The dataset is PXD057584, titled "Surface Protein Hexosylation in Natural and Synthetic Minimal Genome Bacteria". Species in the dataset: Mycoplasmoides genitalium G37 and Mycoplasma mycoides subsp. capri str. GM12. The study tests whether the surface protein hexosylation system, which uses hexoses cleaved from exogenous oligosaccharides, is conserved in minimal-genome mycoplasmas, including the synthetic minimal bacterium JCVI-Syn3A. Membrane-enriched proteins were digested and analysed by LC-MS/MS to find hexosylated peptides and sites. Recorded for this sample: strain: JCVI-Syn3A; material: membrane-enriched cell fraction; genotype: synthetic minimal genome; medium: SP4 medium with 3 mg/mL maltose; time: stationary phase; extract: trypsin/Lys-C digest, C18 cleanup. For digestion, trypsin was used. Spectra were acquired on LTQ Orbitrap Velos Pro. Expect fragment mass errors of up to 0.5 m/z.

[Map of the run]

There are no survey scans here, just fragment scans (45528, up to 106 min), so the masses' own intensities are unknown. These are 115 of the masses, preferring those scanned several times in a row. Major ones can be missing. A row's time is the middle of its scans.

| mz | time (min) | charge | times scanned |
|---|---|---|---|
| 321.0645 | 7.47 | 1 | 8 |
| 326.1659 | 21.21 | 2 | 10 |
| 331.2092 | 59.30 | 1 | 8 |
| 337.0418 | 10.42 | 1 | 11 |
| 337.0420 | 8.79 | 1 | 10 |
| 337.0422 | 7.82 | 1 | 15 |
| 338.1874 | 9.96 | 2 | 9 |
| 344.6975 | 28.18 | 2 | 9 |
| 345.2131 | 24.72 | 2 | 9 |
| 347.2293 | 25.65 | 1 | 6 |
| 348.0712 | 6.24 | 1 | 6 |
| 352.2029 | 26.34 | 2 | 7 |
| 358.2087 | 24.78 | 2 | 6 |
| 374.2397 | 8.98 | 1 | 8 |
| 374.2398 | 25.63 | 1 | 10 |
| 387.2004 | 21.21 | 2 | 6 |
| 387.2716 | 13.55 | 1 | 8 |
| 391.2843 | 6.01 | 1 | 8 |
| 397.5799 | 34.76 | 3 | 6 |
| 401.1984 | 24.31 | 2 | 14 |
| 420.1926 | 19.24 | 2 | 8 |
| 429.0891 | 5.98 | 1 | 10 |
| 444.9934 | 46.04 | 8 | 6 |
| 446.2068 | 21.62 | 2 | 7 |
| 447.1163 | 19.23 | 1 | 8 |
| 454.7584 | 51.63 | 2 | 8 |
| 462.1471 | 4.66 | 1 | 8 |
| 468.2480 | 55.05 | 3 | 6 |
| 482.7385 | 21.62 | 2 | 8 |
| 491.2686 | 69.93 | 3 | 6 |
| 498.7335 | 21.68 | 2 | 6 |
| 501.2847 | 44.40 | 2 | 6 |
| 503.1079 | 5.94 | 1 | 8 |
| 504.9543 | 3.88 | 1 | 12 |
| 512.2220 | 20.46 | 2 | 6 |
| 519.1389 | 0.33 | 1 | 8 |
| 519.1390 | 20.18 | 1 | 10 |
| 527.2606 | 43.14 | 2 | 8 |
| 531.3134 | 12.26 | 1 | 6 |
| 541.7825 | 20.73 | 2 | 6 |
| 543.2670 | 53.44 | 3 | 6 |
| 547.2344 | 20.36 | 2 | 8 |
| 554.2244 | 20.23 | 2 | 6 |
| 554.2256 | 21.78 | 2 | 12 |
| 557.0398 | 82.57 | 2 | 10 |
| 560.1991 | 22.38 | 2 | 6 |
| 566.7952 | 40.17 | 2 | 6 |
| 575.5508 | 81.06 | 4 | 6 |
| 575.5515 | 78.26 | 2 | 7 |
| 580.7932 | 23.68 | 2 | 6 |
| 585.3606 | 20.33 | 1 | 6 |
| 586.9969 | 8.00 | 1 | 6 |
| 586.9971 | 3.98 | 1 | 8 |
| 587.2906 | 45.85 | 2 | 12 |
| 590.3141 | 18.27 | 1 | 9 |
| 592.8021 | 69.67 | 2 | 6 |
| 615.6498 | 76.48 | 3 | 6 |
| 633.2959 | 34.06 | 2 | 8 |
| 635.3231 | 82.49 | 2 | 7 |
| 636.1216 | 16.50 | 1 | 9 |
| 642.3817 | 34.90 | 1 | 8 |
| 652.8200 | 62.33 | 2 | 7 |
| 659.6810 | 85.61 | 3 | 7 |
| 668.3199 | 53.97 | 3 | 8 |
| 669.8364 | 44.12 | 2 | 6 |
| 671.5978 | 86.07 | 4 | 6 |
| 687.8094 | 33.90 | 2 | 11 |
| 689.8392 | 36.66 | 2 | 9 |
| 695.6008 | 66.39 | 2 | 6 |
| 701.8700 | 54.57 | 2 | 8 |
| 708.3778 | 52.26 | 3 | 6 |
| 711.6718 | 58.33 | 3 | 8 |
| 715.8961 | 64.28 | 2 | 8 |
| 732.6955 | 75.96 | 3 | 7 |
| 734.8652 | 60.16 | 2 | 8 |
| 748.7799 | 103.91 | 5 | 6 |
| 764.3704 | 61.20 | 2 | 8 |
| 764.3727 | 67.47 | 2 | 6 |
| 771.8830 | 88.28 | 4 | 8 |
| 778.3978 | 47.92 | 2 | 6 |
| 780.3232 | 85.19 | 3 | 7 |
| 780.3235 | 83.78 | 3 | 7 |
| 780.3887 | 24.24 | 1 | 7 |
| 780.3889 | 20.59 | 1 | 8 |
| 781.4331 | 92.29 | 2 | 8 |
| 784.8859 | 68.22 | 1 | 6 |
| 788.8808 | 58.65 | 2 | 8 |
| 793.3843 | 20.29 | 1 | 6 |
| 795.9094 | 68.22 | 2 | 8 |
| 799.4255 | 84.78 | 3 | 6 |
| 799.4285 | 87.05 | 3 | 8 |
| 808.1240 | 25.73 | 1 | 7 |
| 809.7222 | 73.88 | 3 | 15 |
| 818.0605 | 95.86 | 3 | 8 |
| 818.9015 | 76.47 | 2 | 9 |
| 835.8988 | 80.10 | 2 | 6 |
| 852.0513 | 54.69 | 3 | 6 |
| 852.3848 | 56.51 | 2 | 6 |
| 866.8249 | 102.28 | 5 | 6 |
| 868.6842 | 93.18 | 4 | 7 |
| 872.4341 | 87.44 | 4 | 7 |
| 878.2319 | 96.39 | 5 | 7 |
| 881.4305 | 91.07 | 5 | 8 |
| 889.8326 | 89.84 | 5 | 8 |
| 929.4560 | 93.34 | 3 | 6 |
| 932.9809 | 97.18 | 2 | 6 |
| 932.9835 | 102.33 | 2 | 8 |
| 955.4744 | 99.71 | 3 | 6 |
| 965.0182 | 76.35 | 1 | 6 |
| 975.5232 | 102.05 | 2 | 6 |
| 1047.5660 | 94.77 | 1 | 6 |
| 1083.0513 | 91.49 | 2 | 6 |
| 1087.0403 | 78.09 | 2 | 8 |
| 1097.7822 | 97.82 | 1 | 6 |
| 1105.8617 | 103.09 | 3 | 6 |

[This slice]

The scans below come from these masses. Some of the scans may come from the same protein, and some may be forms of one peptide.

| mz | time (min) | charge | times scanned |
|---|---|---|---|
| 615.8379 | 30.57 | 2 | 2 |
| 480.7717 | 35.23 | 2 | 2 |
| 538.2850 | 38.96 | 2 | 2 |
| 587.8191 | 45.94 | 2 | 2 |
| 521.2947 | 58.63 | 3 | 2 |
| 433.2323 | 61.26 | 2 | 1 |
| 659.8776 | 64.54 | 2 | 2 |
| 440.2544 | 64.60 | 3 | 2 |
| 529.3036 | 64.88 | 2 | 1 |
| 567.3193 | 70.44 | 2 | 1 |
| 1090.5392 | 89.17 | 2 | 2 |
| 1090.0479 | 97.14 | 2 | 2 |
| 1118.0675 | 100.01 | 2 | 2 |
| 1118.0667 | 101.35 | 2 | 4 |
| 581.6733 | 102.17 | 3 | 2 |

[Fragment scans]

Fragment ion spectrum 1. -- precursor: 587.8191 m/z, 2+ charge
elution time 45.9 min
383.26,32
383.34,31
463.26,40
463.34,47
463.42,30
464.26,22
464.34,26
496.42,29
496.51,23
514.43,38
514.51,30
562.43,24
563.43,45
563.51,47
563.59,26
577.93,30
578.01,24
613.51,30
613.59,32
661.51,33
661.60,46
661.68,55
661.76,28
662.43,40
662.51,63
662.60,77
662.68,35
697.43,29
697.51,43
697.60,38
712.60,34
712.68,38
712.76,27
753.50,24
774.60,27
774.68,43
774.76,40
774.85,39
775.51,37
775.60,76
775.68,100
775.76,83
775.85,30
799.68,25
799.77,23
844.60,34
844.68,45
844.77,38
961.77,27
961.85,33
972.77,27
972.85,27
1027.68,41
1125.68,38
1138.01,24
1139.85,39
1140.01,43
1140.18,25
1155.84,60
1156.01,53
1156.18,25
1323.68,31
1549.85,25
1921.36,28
Fragment assignments: 383.34 is b(4)-H2O; 463.34 is y(4); 496.42 is b(5)-H2O; 514.43 is b(5); 562.43 is y(5); 613.59 is b(6); 661.68 is y(6); 712.68 is b(7); 774.68 is y(7); 799.68 is b(8)
Peptide: VDSVIVVSNDK
Confidence: 85%
Source protein: Cell division protein FtsZ (ftsZ, A0AAE2EJT1, Mycoplasma mycoides)

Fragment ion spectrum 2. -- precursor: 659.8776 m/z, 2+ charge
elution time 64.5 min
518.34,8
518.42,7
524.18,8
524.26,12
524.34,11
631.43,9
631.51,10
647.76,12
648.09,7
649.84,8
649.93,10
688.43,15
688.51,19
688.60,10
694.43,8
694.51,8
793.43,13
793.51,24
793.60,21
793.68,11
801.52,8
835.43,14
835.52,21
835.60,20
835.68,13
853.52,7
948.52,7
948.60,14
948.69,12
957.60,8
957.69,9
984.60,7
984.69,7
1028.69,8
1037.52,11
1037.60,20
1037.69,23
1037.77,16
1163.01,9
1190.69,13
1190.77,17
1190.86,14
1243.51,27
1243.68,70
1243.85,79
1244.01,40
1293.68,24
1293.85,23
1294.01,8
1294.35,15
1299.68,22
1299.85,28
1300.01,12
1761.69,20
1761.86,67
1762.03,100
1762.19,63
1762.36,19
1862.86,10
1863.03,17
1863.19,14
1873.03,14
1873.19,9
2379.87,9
Fragment assignments: 518.34 is y(6); 631.43 is b(6) or y(7); 688.60 is y(8); 801.52 is b(8); 835.52 is y(9); 948.60 is y(10); 957.69 is b(10); 1028.69 is b(11); 1190.77 is y(13)
Peptide: KGNALFGIGVASGK
Confidence: 90%
Source protein: Cell division protein FtsZ (ftsZ, A0AAE2EJT1, Mycoplasma mycoides)

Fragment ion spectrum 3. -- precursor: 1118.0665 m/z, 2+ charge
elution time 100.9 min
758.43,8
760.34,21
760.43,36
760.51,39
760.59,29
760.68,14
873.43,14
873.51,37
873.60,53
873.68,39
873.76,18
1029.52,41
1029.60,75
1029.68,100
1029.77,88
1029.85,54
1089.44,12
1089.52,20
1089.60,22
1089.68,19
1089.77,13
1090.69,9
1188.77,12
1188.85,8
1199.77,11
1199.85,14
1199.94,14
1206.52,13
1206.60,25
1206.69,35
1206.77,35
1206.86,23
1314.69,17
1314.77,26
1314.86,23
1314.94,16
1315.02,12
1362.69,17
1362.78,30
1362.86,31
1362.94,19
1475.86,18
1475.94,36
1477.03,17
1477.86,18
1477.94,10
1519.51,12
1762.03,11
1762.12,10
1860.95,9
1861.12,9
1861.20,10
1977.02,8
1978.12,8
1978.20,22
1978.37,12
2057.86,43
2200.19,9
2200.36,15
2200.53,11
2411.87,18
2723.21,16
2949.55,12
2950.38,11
Fragment assignments: 758.43 is b(7); 760.51 is y(7); 873.60 is y(8); 1029.68 is y(10); 1089.60 is b(10)-H2O; 1188.77 is b(11)-H2O; 1199.94 is y(12); 1206.69 is b(11); 1314.77 is y(13); 1362.86 is b(13); 1475.94 is b(14); 1477.03 is b(14) 13C; 1477.86 is y(14); 1762.03 is b(17); 1861.20 is b(18); 1978.20 is y(19)
Peptide: (cam)-TVSLNDAYDAVGVISQAVNNK
Confidence: 35%
Source protein: Cell division protein FtsZ (ftsZ, A0AAE2EJT1, Mycoplasma mycoides), if the peptide is right

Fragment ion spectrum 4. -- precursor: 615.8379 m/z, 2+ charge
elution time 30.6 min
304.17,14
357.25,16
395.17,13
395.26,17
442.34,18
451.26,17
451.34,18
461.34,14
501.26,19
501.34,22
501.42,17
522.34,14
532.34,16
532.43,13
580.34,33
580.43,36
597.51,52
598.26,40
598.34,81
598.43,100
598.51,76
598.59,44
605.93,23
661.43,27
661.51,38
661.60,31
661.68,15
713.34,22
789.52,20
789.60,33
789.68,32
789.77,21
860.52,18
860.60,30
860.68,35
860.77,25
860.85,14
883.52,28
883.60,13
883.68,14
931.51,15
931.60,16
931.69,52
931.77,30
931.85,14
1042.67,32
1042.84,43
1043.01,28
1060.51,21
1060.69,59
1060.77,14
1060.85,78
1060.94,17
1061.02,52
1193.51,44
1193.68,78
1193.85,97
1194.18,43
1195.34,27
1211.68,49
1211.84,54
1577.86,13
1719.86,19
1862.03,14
Fragment assignments: 442.34 is b(5); 461.34 is y(4); 532.34 is y(5); 580.43 is y(11)²⁺; 661.51 is y(6); 789.60 is y(7); 860.68 is y(8); 883.52 is b(9); 931.69 is y(9); 1060.85 is y(10)
Peptide: AVEAAKEAINSK
Confidence: 90%
Source protein: Cell division protein FtsZ (ftsZ, A0AAE2EJT1, Mycoplasma mycoides)

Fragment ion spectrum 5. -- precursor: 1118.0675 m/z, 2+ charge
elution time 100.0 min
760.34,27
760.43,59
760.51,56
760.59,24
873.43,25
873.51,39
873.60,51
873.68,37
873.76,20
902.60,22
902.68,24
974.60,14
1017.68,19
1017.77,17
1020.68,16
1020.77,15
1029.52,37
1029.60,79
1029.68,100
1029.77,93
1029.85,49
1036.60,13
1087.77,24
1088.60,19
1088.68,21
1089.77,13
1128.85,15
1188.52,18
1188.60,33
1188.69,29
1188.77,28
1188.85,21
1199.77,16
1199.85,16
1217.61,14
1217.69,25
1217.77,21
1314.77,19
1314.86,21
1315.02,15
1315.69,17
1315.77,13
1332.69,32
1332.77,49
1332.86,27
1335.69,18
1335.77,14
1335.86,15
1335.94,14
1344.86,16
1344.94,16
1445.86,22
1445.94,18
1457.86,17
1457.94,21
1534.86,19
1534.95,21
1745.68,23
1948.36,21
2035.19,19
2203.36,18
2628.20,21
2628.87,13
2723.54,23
Fragment assignments: 760.43 is y(7); 873.60 is y(8); 974.60 is y(18)²⁺; 1029.68 is y(10); 1036.60 is b(9); 1128.85 is y(11); 1188.60 is b(11)-H2O; 1199.77 is y(12); 1344.86 is b(13)-H2O; 1457.94 is b(14)-H2O; 1534.95 is y(14); 2035.19 is y(19)
Peptide: TVSLNDAYD(cam)AVGVISQAVNNK
Confidence: 15%
Alternatives: TVSLND(cam)AYDAVGVISQAVNNK [10%]; (cam)-TVSLNDAYDAVGVISQAVNNK [10%]
Source protein: Cell division protein FtsZ (ftsZ, A0AAE2EJT1, Mycoplasma mycoides), if the peptide is right

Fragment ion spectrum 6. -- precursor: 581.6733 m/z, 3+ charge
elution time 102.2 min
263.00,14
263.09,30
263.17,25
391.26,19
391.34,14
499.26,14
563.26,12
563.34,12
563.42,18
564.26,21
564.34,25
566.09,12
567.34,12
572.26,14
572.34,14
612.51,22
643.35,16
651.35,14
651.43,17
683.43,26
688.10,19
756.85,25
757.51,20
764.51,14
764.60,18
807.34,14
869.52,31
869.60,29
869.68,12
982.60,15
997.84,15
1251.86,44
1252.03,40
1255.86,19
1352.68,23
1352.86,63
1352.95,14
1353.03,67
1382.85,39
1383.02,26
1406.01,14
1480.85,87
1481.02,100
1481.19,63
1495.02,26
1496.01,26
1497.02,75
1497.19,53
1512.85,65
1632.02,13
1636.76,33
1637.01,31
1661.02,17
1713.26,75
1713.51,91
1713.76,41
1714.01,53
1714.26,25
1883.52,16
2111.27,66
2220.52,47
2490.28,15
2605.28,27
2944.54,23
Fragment assignments: none
Peptide: none found

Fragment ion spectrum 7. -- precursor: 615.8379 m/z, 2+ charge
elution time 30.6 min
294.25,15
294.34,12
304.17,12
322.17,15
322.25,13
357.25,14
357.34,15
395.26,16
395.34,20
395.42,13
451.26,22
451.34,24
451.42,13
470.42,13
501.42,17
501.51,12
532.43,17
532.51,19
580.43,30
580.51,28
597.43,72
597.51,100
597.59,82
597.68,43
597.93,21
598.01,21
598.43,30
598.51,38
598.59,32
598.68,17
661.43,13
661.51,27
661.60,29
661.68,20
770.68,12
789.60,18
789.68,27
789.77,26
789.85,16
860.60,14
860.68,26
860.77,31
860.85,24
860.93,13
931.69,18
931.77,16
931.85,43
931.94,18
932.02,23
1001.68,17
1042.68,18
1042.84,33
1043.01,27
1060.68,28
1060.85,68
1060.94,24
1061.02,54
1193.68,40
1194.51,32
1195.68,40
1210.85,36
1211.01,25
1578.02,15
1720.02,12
Same precursor as scan 4 and at about the same time. Shared peaks include that scan's y(5), y(6), y(7), y(8), y(9), y(10) and y(11)²⁺.
Fragment assignments: 395.42 is y(7)²⁺; 532.51 is y(5); 580.51 is y(11)²⁺; 661.60 is y(6); 770.68 is b(8); 789.68 is y(7); 860.77 is y(8); 931.85 is y(9); 1060.85 is y(10)
Peptide: AVEAAKEAINSK
Confidence: 90%
Source protein: Cell division protein FtsZ (ftsZ, A0AAE2EJT1, Mycoplasma mycoides)

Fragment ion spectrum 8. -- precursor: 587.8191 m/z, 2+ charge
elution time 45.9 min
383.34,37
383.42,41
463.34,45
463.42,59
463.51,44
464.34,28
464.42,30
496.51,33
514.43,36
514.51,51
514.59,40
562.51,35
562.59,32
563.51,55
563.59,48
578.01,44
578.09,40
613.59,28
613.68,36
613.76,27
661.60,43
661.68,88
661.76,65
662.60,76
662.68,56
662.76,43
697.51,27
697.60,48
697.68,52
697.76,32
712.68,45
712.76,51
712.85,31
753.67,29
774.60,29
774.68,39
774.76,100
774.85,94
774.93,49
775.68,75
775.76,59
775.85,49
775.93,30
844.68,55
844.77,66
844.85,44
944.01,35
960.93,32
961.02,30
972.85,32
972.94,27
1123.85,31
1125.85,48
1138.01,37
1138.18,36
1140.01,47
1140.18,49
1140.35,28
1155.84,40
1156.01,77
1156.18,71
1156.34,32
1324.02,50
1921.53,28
The same precursor as scan 1 and at about the same time. The peaks in common include scan 1's b(5), b(6), b(7), y(4), y(5), y(6) and y(7).
Fragment assignments: 383.42 is b(4)-H2O; 463.42 is y(4); 514.51 is b(5); 562.51 is y(5); 613.68 is b(6); 661.68 is y(6); 712.76 is b(7); 774.76 is y(7); 960.93 is y(9)
Peptide: VDSVIVVSNDK
Confidence: 80%
Source protein: Cell division protein FtsZ (ftsZ, A0AAE2EJT1, Mycoplasma mycoides), if the peptide is right

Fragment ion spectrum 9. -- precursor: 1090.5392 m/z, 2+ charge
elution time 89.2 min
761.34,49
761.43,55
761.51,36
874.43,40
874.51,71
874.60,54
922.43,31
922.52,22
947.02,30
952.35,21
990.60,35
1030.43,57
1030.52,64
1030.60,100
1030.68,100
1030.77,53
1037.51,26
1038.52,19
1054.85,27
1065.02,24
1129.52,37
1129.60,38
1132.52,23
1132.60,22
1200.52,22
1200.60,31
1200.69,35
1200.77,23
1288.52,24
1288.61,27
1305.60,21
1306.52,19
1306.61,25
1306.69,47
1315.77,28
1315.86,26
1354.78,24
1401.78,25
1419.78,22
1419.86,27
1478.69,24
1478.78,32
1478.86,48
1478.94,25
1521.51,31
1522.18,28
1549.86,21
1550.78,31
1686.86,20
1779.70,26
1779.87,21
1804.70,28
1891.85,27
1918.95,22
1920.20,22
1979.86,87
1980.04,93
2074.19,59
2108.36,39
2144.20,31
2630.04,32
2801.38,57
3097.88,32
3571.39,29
Fragment assignments: 761.43 is y(7); 874.51 is y(8); 947.02 is y(18)²⁺; 952.35 is a(9); 990.60 is y(19)²⁺; 1030.60 is y(10); 1129.60 is y(11); 1132.52 is b(11)-H2O; 1200.69 is y(12); 1288.61 is b(13)-H2O; 1306.69 is b(13); 1315.77 is y(13); 1401.78 is b(14)-H2O; 1419.86 is b(14); 1478.86 is y(14); 1549.86 is y(15); 1779.70 is y(17); 1804.70 is b(18); 1891.85 is a(19); 1920.20 is b(19); 1980.04 is y(19)
Peptide: TVSLN(deam)DAYDAVGVISQAVN(deam)NK
Confidence: 45%
Alternatives: TVSLN(deam)DAYDAVGVISQAVNN(deam)K [40%]; TVSLN(deam)DAYDAVGVISQ(deam)AVNNK [10%]
Source protein: Cell division protein FtsZ (ftsZ, A0AAE2EJT1, Mycoplasma mycoides)

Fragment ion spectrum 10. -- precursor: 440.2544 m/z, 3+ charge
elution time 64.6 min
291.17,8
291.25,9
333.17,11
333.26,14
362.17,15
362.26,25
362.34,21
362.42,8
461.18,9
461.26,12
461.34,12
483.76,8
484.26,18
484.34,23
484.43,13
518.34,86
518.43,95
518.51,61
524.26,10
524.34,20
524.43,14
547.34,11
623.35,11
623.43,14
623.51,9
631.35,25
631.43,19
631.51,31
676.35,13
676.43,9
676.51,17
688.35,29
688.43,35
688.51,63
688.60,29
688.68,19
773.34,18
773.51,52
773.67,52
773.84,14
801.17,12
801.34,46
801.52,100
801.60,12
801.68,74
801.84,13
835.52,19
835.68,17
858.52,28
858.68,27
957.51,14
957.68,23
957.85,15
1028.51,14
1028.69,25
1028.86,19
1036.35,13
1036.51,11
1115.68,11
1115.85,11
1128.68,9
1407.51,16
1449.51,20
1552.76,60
Same neutral mass as scan 2, at another charge and at about the same time. Recurring here: that scan's b(8), b(10), b(11), y(6) and y(9).
Fragment assignments: 291.25 is y(3); 362.26 is y(4); 461.26 is y(5); 484.34 is b(5); 518.43 is y(6); 631.35 is y(7) or b(6); 688.35 is b(7) or y(8); 801.52 is b(8); 835.52 is y(9); 858.52 is b(9); 957.68 is b(10); 1028.69 is b(11); 1115.68 is b(12)
Peptide: KGNALFGIGVASGK
Confidence: 99%
Source protein: Cell division protein FtsZ (ftsZ, A0AAE2EJT1, Mycoplasma mycoides)

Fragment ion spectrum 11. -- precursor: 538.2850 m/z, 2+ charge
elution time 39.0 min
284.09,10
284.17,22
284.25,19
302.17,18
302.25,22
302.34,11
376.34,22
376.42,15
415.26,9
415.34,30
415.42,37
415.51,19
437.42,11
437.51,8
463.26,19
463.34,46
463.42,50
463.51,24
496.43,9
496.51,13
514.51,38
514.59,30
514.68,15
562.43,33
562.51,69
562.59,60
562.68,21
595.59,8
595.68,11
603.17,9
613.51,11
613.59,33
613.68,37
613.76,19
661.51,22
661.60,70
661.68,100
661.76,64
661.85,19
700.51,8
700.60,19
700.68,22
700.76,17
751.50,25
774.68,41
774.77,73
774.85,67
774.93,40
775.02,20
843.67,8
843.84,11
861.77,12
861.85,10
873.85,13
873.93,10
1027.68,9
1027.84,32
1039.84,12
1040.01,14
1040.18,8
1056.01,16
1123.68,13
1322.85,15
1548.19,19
Relative to scan 1, the neutral mass is about 99.07 Da lighter. Shared peaks include that scan's y(4), y(5), y(6) and y(7). Moved by the same mass: scan 1's b(5) to 415.42 (b(4) here), b(6) to 514.51 (b(5) here), b(7) to 613.68 (b(6) here), b(8) to 700.68 (b(7) here).
Fragment assignments: 284.17 is b(3)-H2O; 302.25 is b(3); 376.34 is y(3); 415.42 is b(4); 437.42 is y(8)²⁺; 463.42 is y(4); 496.51 is b(5)-H2O; 514.51 is b(5); 562.51 is y(5); 595.68 is b(6)-H2O; 613.68 is b(6); 661.68 is y(6); 700.68 is b(7); 774.77 is y(7); 873.85 is y(8)
Peptide: DSVIVVSNDK
Confidence: 90%
Source protein: Cell division protein FtsZ (ftsZ, A0AAE2EJT1, Mycoplasma mycoides)

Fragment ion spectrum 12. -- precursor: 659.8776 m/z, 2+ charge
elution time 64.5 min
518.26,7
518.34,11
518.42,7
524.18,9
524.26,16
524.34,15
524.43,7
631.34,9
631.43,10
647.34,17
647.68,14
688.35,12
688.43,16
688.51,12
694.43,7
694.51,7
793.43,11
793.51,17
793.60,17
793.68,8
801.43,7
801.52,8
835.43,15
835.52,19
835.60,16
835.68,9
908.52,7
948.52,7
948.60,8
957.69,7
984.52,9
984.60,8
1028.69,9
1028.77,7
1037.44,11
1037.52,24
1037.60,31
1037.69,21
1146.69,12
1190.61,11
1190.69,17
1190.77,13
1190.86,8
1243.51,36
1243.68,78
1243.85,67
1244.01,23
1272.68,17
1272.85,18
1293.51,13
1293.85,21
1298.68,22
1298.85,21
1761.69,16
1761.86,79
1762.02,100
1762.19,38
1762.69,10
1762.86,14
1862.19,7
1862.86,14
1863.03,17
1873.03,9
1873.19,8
Same precursor as scan 2 and at about the same time. Recurring here: scan 2's b(8), b(10), b(11), y(6), y(9), y(10) and y(13).
Fragment assignments: 518.34 is y(6); 631.34 is b(6) or y(7); 688.35 is y(8) or b(7); 801.52 is b(8); 835.52 is y(9); 948.60 is y(10); 957.69 is b(10); 1028.69 is b(11); 1190.69 is y(13)
Peptide: KGNALFGIGVASGK
Confidence: 90%
Source protein: Cell division protein FtsZ (ftsZ, A0AAE2EJT1, Mycoplasma mycoides)

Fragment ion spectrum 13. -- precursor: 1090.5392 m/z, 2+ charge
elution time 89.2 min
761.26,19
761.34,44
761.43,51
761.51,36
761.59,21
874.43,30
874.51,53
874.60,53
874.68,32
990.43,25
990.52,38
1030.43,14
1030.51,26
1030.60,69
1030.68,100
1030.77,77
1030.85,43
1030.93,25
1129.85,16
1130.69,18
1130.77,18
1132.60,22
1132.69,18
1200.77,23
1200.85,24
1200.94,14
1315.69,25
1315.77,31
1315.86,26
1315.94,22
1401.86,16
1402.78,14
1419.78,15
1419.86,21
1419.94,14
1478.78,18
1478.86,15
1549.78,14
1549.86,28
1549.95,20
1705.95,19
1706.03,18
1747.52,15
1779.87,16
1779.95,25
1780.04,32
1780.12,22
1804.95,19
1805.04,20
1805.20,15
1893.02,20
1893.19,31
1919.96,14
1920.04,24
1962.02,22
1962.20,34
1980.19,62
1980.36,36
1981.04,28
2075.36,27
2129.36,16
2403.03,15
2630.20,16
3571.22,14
Fragment assignments: 761.43 is y(7); 874.51 is y(8); 990.52 is y(19)²⁺; 1030.68 is y(10); 1129.85 is y(11); 1132.60 is b(11)-H2O; 1200.85 is y(12); 1315.77 is y(13); 1401.86 is b(14)-H2O; 1419.86 is b(14); 1478.78 is y(14); 1549.86 is y(15); 1705.95 is b(17); 1780.04 is y(17); 1805.04 is b(18); 1893.19 is y(18); 1920.04 is b(19); 1962.02 is y(19)-H2O; 1980.19 is y(19)
Peptide: TVSLN(deam)DAYDAVGVISQAVN(deam)NK
Confidence: 75%
Alternatives: TVSLN(deam)DAYDAVGVISQAVNN(deam)K [20%]
Source protein: Cell division protein FtsZ (ftsZ, A0AAE2EJT1, Mycoplasma mycoides)

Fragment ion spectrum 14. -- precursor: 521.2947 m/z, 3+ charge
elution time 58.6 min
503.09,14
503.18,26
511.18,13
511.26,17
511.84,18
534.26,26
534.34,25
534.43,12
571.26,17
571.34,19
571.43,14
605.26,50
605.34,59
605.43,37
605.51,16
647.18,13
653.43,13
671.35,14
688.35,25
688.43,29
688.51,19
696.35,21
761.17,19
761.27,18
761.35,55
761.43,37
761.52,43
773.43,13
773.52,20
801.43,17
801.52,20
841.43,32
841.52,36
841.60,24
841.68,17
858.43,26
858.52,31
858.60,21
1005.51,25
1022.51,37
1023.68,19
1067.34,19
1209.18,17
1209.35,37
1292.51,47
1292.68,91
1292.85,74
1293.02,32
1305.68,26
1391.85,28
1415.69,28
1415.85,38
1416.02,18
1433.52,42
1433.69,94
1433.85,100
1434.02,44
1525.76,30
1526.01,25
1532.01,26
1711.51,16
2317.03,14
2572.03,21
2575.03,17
Against scan 10, this peptide measures about 243.12 Da heavier. Shared peaks include that scan's b(8) and b(9). Moved by the same mass: that scan's y(3) to 534.26 (y(5) here), y(4) to 605.34 (y(6) here), y(6) to 761.35 (y(8) here).
Fragment assignments: 534.26 is y(5); 605.34 is y(6); 671.35 is b(7)-NH3; 688.43 is b(7); 761.35 is y(8); 801.52 is b(8); 858.52 is b(9); 1415.85 is b(15); 1433.85 is y(15)
Peptide: KGNALFGIGVASGKDK
Confidence: 99%
Source protein: Cell division protein FtsZ (ftsZ, A0AAE2EJT1, Mycoplasma mycoides)

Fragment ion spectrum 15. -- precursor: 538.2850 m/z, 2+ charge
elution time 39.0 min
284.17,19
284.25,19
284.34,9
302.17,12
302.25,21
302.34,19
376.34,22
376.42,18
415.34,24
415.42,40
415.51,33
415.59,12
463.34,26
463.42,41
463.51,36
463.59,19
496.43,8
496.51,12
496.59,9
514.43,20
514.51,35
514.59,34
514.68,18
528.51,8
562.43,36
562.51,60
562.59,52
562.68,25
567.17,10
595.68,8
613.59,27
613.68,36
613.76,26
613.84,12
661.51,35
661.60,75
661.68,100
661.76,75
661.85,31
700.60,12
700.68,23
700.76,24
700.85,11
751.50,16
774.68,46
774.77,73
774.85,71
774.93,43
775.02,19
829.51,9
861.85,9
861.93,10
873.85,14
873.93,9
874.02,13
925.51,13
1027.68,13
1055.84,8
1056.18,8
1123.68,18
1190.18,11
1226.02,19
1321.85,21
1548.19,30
Same precursor as scan 11 and at about the same time. Recurring here: that scan's b(6), b(7), y(3), y(4), y(5), y(6), y(7) and y(8).
Fragment assignments: 284.25 is b(3)-H2O; 302.25 is b(3); 376.34 is y(3); 415.42 is b(4); 463.42 is y(4); 496.51 is b(5)-H2O; 514.51 is b(5); 562.51 is y(5); 595.68 is b(6)-H2O; 613.68 is b(6); 661.68 is y(6); 700.76 is b(7); 774.77 is y(7); 873.85 is y(8)
Peptide: DSVIVVSNDK
Confidence: 90%
Source protein: Cell division protein FtsZ (ftsZ, A0AAE2EJT1, Mycoplasma mycoides)

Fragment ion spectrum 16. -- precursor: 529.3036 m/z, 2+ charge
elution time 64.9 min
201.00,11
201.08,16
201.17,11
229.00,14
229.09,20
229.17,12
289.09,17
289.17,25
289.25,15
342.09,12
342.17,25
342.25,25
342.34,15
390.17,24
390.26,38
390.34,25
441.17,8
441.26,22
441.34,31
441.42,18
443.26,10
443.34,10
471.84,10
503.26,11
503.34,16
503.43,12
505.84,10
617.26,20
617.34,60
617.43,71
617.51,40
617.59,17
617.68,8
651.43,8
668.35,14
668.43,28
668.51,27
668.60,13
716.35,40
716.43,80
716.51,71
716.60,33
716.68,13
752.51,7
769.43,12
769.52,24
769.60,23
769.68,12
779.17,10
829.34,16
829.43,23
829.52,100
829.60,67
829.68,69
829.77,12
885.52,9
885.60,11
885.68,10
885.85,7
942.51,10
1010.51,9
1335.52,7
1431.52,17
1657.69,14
Fragment assignments: 201.08 is a(2); 229.09 is b(2); 289.17 is y(3); 342.25 is b(3); 390.26 is y(4); 441.34 is b(4); 471.84 is y(9)²⁺; 503.34 is y(5); 617.43 is y(6); 651.43 is b(6)-NH3; 668.43 is b(6); 716.43 is y(7); 752.51 is b(7)-NH3; 769.52 is b(7); 829.52 is y(8); 942.51 is y(9)
Peptide: DIIVNITGGR
Confidence: 99%
Source protein: Cell division protein FtsZ (ftsZ, A0AAE2EJT1, Mycoplasma mycoides)

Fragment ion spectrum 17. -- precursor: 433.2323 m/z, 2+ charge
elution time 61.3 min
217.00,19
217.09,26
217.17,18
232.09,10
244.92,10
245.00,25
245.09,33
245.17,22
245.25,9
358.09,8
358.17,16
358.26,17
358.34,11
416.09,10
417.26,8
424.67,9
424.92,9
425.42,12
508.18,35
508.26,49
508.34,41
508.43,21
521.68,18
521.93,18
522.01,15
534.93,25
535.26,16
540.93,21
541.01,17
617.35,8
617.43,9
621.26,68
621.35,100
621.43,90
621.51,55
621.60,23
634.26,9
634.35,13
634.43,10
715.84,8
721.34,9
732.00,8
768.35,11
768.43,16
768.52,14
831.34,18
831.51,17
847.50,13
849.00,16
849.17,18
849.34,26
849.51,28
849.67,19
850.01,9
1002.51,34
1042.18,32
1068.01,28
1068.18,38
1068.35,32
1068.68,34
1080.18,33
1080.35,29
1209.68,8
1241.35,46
Fragment assignments: 217.09 is a(2); 232.09 is y(2); 245.09 is b(2); 358.26 is b(3); 508.26 is y(4); 621.35 is y(5); 634.35 is b(5); 768.43 is y(6)
Peptide: PFIFEGR
Confidence: 60%
Source protein: Cell division protein FtsZ (ftsZ, A0AAE2EJT1, Mycoplasma mycoides), if the peptide is right

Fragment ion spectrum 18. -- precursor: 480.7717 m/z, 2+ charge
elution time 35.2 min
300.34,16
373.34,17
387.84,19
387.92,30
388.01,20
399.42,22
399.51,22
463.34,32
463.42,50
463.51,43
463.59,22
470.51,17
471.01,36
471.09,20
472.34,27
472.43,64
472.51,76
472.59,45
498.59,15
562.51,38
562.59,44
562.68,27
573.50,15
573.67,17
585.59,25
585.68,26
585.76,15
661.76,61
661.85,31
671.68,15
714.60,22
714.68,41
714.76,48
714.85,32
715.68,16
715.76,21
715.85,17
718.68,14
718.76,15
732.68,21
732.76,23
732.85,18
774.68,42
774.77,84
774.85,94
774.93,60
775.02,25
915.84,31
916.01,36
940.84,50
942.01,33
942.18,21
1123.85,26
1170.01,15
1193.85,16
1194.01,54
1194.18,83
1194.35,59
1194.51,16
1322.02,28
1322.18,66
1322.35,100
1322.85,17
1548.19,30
Relative to scan 11, the neutral mass is about 115.03 Da lighter. The peaks in common include scan 11's y(4), y(5), y(6) and y(7). Moved by the same mass: scan 11's b(4) to 300.34 (b(3) here), b(5) to 399.42 (b(4) here), b(6) to 498.59 (b(5) here), b(7) to 585.68 (b(6) here).
Fragment assignments: 300.34 is b(3); 387.92 is y(7)²⁺; 399.42 is b(4); 463.42 is y(4); 498.59 is b(5); 562.59 is y(5); 585.68 is b(6); 661.76 is y(6); 671.68 is a(7); 774.85 is y(7)
Peptide: SVIVVSNDK
Confidence: 70%
Source protein: Cell division protein FtsZ (ftsZ, A0AAE2EJT1, Mycoplasma mycoides), if the peptide is right

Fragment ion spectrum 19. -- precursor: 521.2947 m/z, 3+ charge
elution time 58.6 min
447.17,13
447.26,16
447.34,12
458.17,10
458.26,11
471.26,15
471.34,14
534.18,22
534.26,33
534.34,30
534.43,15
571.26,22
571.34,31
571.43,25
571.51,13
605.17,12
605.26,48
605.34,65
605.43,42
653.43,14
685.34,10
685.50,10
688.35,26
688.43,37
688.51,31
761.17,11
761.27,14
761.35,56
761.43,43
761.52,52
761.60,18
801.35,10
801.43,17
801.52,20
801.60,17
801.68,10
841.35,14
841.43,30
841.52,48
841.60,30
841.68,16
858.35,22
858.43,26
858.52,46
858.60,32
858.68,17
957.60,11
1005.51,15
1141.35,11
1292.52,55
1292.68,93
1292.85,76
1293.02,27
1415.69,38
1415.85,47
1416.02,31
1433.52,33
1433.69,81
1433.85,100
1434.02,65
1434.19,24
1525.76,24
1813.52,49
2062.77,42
The same precursor as scan 14 and at about the same time. The peaks in common include that scan's b(7), b(8), b(9), b(15), y(5), y(6), y(8) and y(15).
Fragment assignments: 447.26 is y(4); 534.26 is y(5); 605.34 is y(6); 688.43 is b(7); 761.35 is y(8); 801.52 is b(8); 858.52 is b(9); 957.60 is b(10); 1415.85 is b(15); 1433.85 is y(15)
Peptide: KGNALFGIGVASGKDK
Confidence: 99%
Source protein: Cell division protein FtsZ (ftsZ, A0AAE2EJT1, Mycoplasma mycoides)

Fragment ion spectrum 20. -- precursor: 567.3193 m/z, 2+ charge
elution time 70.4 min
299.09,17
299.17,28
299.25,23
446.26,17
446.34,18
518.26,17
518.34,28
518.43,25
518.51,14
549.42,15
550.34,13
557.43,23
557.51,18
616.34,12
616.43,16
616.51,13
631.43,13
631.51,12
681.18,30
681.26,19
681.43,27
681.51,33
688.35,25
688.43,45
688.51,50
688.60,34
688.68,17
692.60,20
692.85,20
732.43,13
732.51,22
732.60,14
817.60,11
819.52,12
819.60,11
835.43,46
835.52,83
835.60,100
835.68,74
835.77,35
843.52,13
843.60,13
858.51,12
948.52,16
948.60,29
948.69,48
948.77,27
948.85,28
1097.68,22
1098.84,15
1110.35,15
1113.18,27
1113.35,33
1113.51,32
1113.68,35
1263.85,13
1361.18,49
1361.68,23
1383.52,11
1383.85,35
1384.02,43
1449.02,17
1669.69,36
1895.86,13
Relative to scan 2, the neutral mass is about 185.12 Da lighter. The peaks in common include scan 2's y(6), y(8), y(9) and y(10). Moved by the same mass: that scan's b(8) to 616.43 (b(6) here), b(11) to 843.52 (b(9) here).
Fragment assignments: 299.17 is b(3); 446.34 is b(4); 518.34 is y(6); 616.43 is b(6); 631.43 is y(7); 688.51 is y(8); 817.60 is y(9)-H2O; 835.60 is y(9); 843.52 is b(9); 948.69 is y(10)
Peptide: NALFGIGVASGK
Confidence: 90%
Source protein: Cell division protein FtsZ (ftsZ, A0AAE2EJT1, Mycoplasma mycoides)

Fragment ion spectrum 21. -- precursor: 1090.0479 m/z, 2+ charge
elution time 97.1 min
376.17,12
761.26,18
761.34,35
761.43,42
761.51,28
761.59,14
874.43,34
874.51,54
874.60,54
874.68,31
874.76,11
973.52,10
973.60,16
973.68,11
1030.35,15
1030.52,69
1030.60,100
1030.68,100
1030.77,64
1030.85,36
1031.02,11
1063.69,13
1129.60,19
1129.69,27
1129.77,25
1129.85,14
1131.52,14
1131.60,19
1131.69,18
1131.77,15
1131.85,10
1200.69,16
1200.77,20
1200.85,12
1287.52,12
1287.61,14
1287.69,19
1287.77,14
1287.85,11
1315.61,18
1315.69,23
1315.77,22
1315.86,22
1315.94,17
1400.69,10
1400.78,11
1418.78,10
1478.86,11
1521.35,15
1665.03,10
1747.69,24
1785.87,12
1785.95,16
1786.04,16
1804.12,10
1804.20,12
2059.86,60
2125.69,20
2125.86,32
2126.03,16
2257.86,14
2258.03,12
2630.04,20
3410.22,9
Fragment assignments: 376.17 is y(3); 761.43 is y(7); 874.60 is y(8); 973.60 is y(9); 1030.68 is y(10); 1129.69 is y(11); 1131.60 is b(11)-H2O; 1200.77 is y(12); 1287.69 is b(13)-H2O; 1315.69 is y(13); 1400.78 is b(14)-H2O; 1418.78 is b(14); 1478.86 is y(14); 1665.03 is y(16); 1785.95 is b(18)-H2O; 1804.20 is b(18)
Peptide: TVSLNDAYDAVGVISQAVNN(deam)K
Confidence: 50%
Alternatives: TVSLNDAYDAVGVISQAVN(deam)NK [45%]
Source protein: Cell division protein FtsZ (ftsZ, A0AAE2EJT1, Mycoplasma mycoides)

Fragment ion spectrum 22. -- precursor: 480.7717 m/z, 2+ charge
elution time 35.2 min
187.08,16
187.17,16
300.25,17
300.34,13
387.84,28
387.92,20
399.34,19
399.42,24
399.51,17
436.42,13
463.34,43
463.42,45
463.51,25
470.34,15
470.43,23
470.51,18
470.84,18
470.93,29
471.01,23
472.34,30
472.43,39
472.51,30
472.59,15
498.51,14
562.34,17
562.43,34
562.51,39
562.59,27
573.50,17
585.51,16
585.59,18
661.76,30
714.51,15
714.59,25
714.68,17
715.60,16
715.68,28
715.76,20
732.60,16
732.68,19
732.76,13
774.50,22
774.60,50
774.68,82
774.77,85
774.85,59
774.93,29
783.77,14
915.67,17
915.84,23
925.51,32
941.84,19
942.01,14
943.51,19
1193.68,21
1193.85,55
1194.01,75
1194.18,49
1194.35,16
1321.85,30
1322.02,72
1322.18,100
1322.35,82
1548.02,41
Compared with scan 11, this peptide measures about 115.03 Da lighter. Recurring here: scan 11's y(4), y(5), y(6) and y(7). Shifted by that mass: that scan's b(3) to 187.17 (b(2) here), b(4) to 300.25 (b(3) here), b(5) to 399.42 (b(4) here), b(6) to 498.51 (b(5) here), b(7) to 585.59 (b(6) here).
Fragment assignments: 187.17 is b(2); 300.25 is b(3); 387.84 is y(7)²⁺; 399.42 is b(4); 463.42 is y(4); 470.51 is a(5); 498.51 is b(5); 562.51 is y(5); 585.59 is b(6); 661.76 is y(6); 774.77 is y(7)
Peptide: SVIVVSNDK
Confidence: 75%
Source protein: Cell division protein FtsZ (ftsZ, A0AAE2EJT1, Mycoplasma mycoides), if the peptide is right

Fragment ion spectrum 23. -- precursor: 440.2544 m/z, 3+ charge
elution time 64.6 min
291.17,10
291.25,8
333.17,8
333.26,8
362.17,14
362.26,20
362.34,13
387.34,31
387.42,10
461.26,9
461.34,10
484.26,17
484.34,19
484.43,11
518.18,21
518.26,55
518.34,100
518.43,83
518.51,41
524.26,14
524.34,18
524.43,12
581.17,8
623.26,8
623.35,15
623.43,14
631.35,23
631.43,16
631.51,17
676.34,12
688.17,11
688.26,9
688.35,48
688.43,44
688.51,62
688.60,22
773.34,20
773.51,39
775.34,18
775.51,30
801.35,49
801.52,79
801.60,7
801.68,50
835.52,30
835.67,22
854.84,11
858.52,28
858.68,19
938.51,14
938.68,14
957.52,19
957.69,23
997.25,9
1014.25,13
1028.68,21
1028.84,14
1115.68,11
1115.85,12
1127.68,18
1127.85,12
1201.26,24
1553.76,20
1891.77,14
The same precursor as scan 10 and at about the same time. Recurring here: that scan's b(10), b(11), b(12), y(3), y(4), y(5), y(6) and y(9).
Fragment assignments: 291.17 is y(3); 362.26 is y(4); 461.34 is y(5); 484.34 is b(5); 518.34 is y(6); 631.35 is y(7) or b(6); 688.26 is y(8) or b(7); 801.52 is b(8); 835.52 is y(9); 858.52 is b(9); 957.69 is b(10); 1028.68 is b(11); 1115.85 is b(12)
Peptide: KGNALFGIGVASGK
Confidence: 99%
Source protein: Cell division protein FtsZ (ftsZ, A0AAE2EJT1, Mycoplasma mycoides)

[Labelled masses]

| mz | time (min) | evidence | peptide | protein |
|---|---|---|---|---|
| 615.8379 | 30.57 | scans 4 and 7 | AVEAAKEAINSK | ftsZ |
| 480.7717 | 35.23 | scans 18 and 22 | SVIVVSNDK (uncertain) | ftsZ, if the peptide is right |
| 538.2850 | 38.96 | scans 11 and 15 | DSVIVVSNDK | ftsZ |
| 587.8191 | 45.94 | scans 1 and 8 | VDSVIVVSNDK | ftsZ |
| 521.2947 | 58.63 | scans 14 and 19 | KGNALFGIGVASGKDK | ftsZ |
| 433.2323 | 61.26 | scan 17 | PFIFEGR (uncertain) | ftsZ, if the peptide is right |
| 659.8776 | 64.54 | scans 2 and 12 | KGNALFGIGVASGK | ftsZ |
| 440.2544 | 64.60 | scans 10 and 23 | KGNALFGIGVASGK | ftsZ |
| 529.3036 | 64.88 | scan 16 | DIIVNITGGR | ftsZ |
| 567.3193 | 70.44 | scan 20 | NALFGIGVASGK | ftsZ |
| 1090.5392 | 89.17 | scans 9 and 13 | TVSLN(deam)DAYDAVGVISQAVN(deam)NK (site uncertain) | ftsZ |
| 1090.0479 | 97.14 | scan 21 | TVSLNDAYDAVGVISQAVNN(deam)K (site uncertain) | ftsZ |
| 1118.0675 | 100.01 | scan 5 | TVSLNDAYD(cam)AVGVISQAVNNK (only a guess) | ftsZ, if the peptide is right |
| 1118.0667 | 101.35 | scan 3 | (cam)-TVSLNDAYDAVGVISQAVNNK (only a guess) | ftsZ, if the peptide is right |
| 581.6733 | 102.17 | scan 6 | unknown | - |

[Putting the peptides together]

- Scans 1, 2, 4, 7, 9, 10, 11, 12, 13, 14, 15, 16, 19, 20, 21 and 23: 8 peptides of Cell division protein FtsZ (ftsZ, A0AAE2EJT1, Mycoplasma mycoides). These scans cover residues 155-165, 217-244 and 255-285 of its 386 residues. Scans 3, 5, 8, 17, 18 and 22 may belong here too.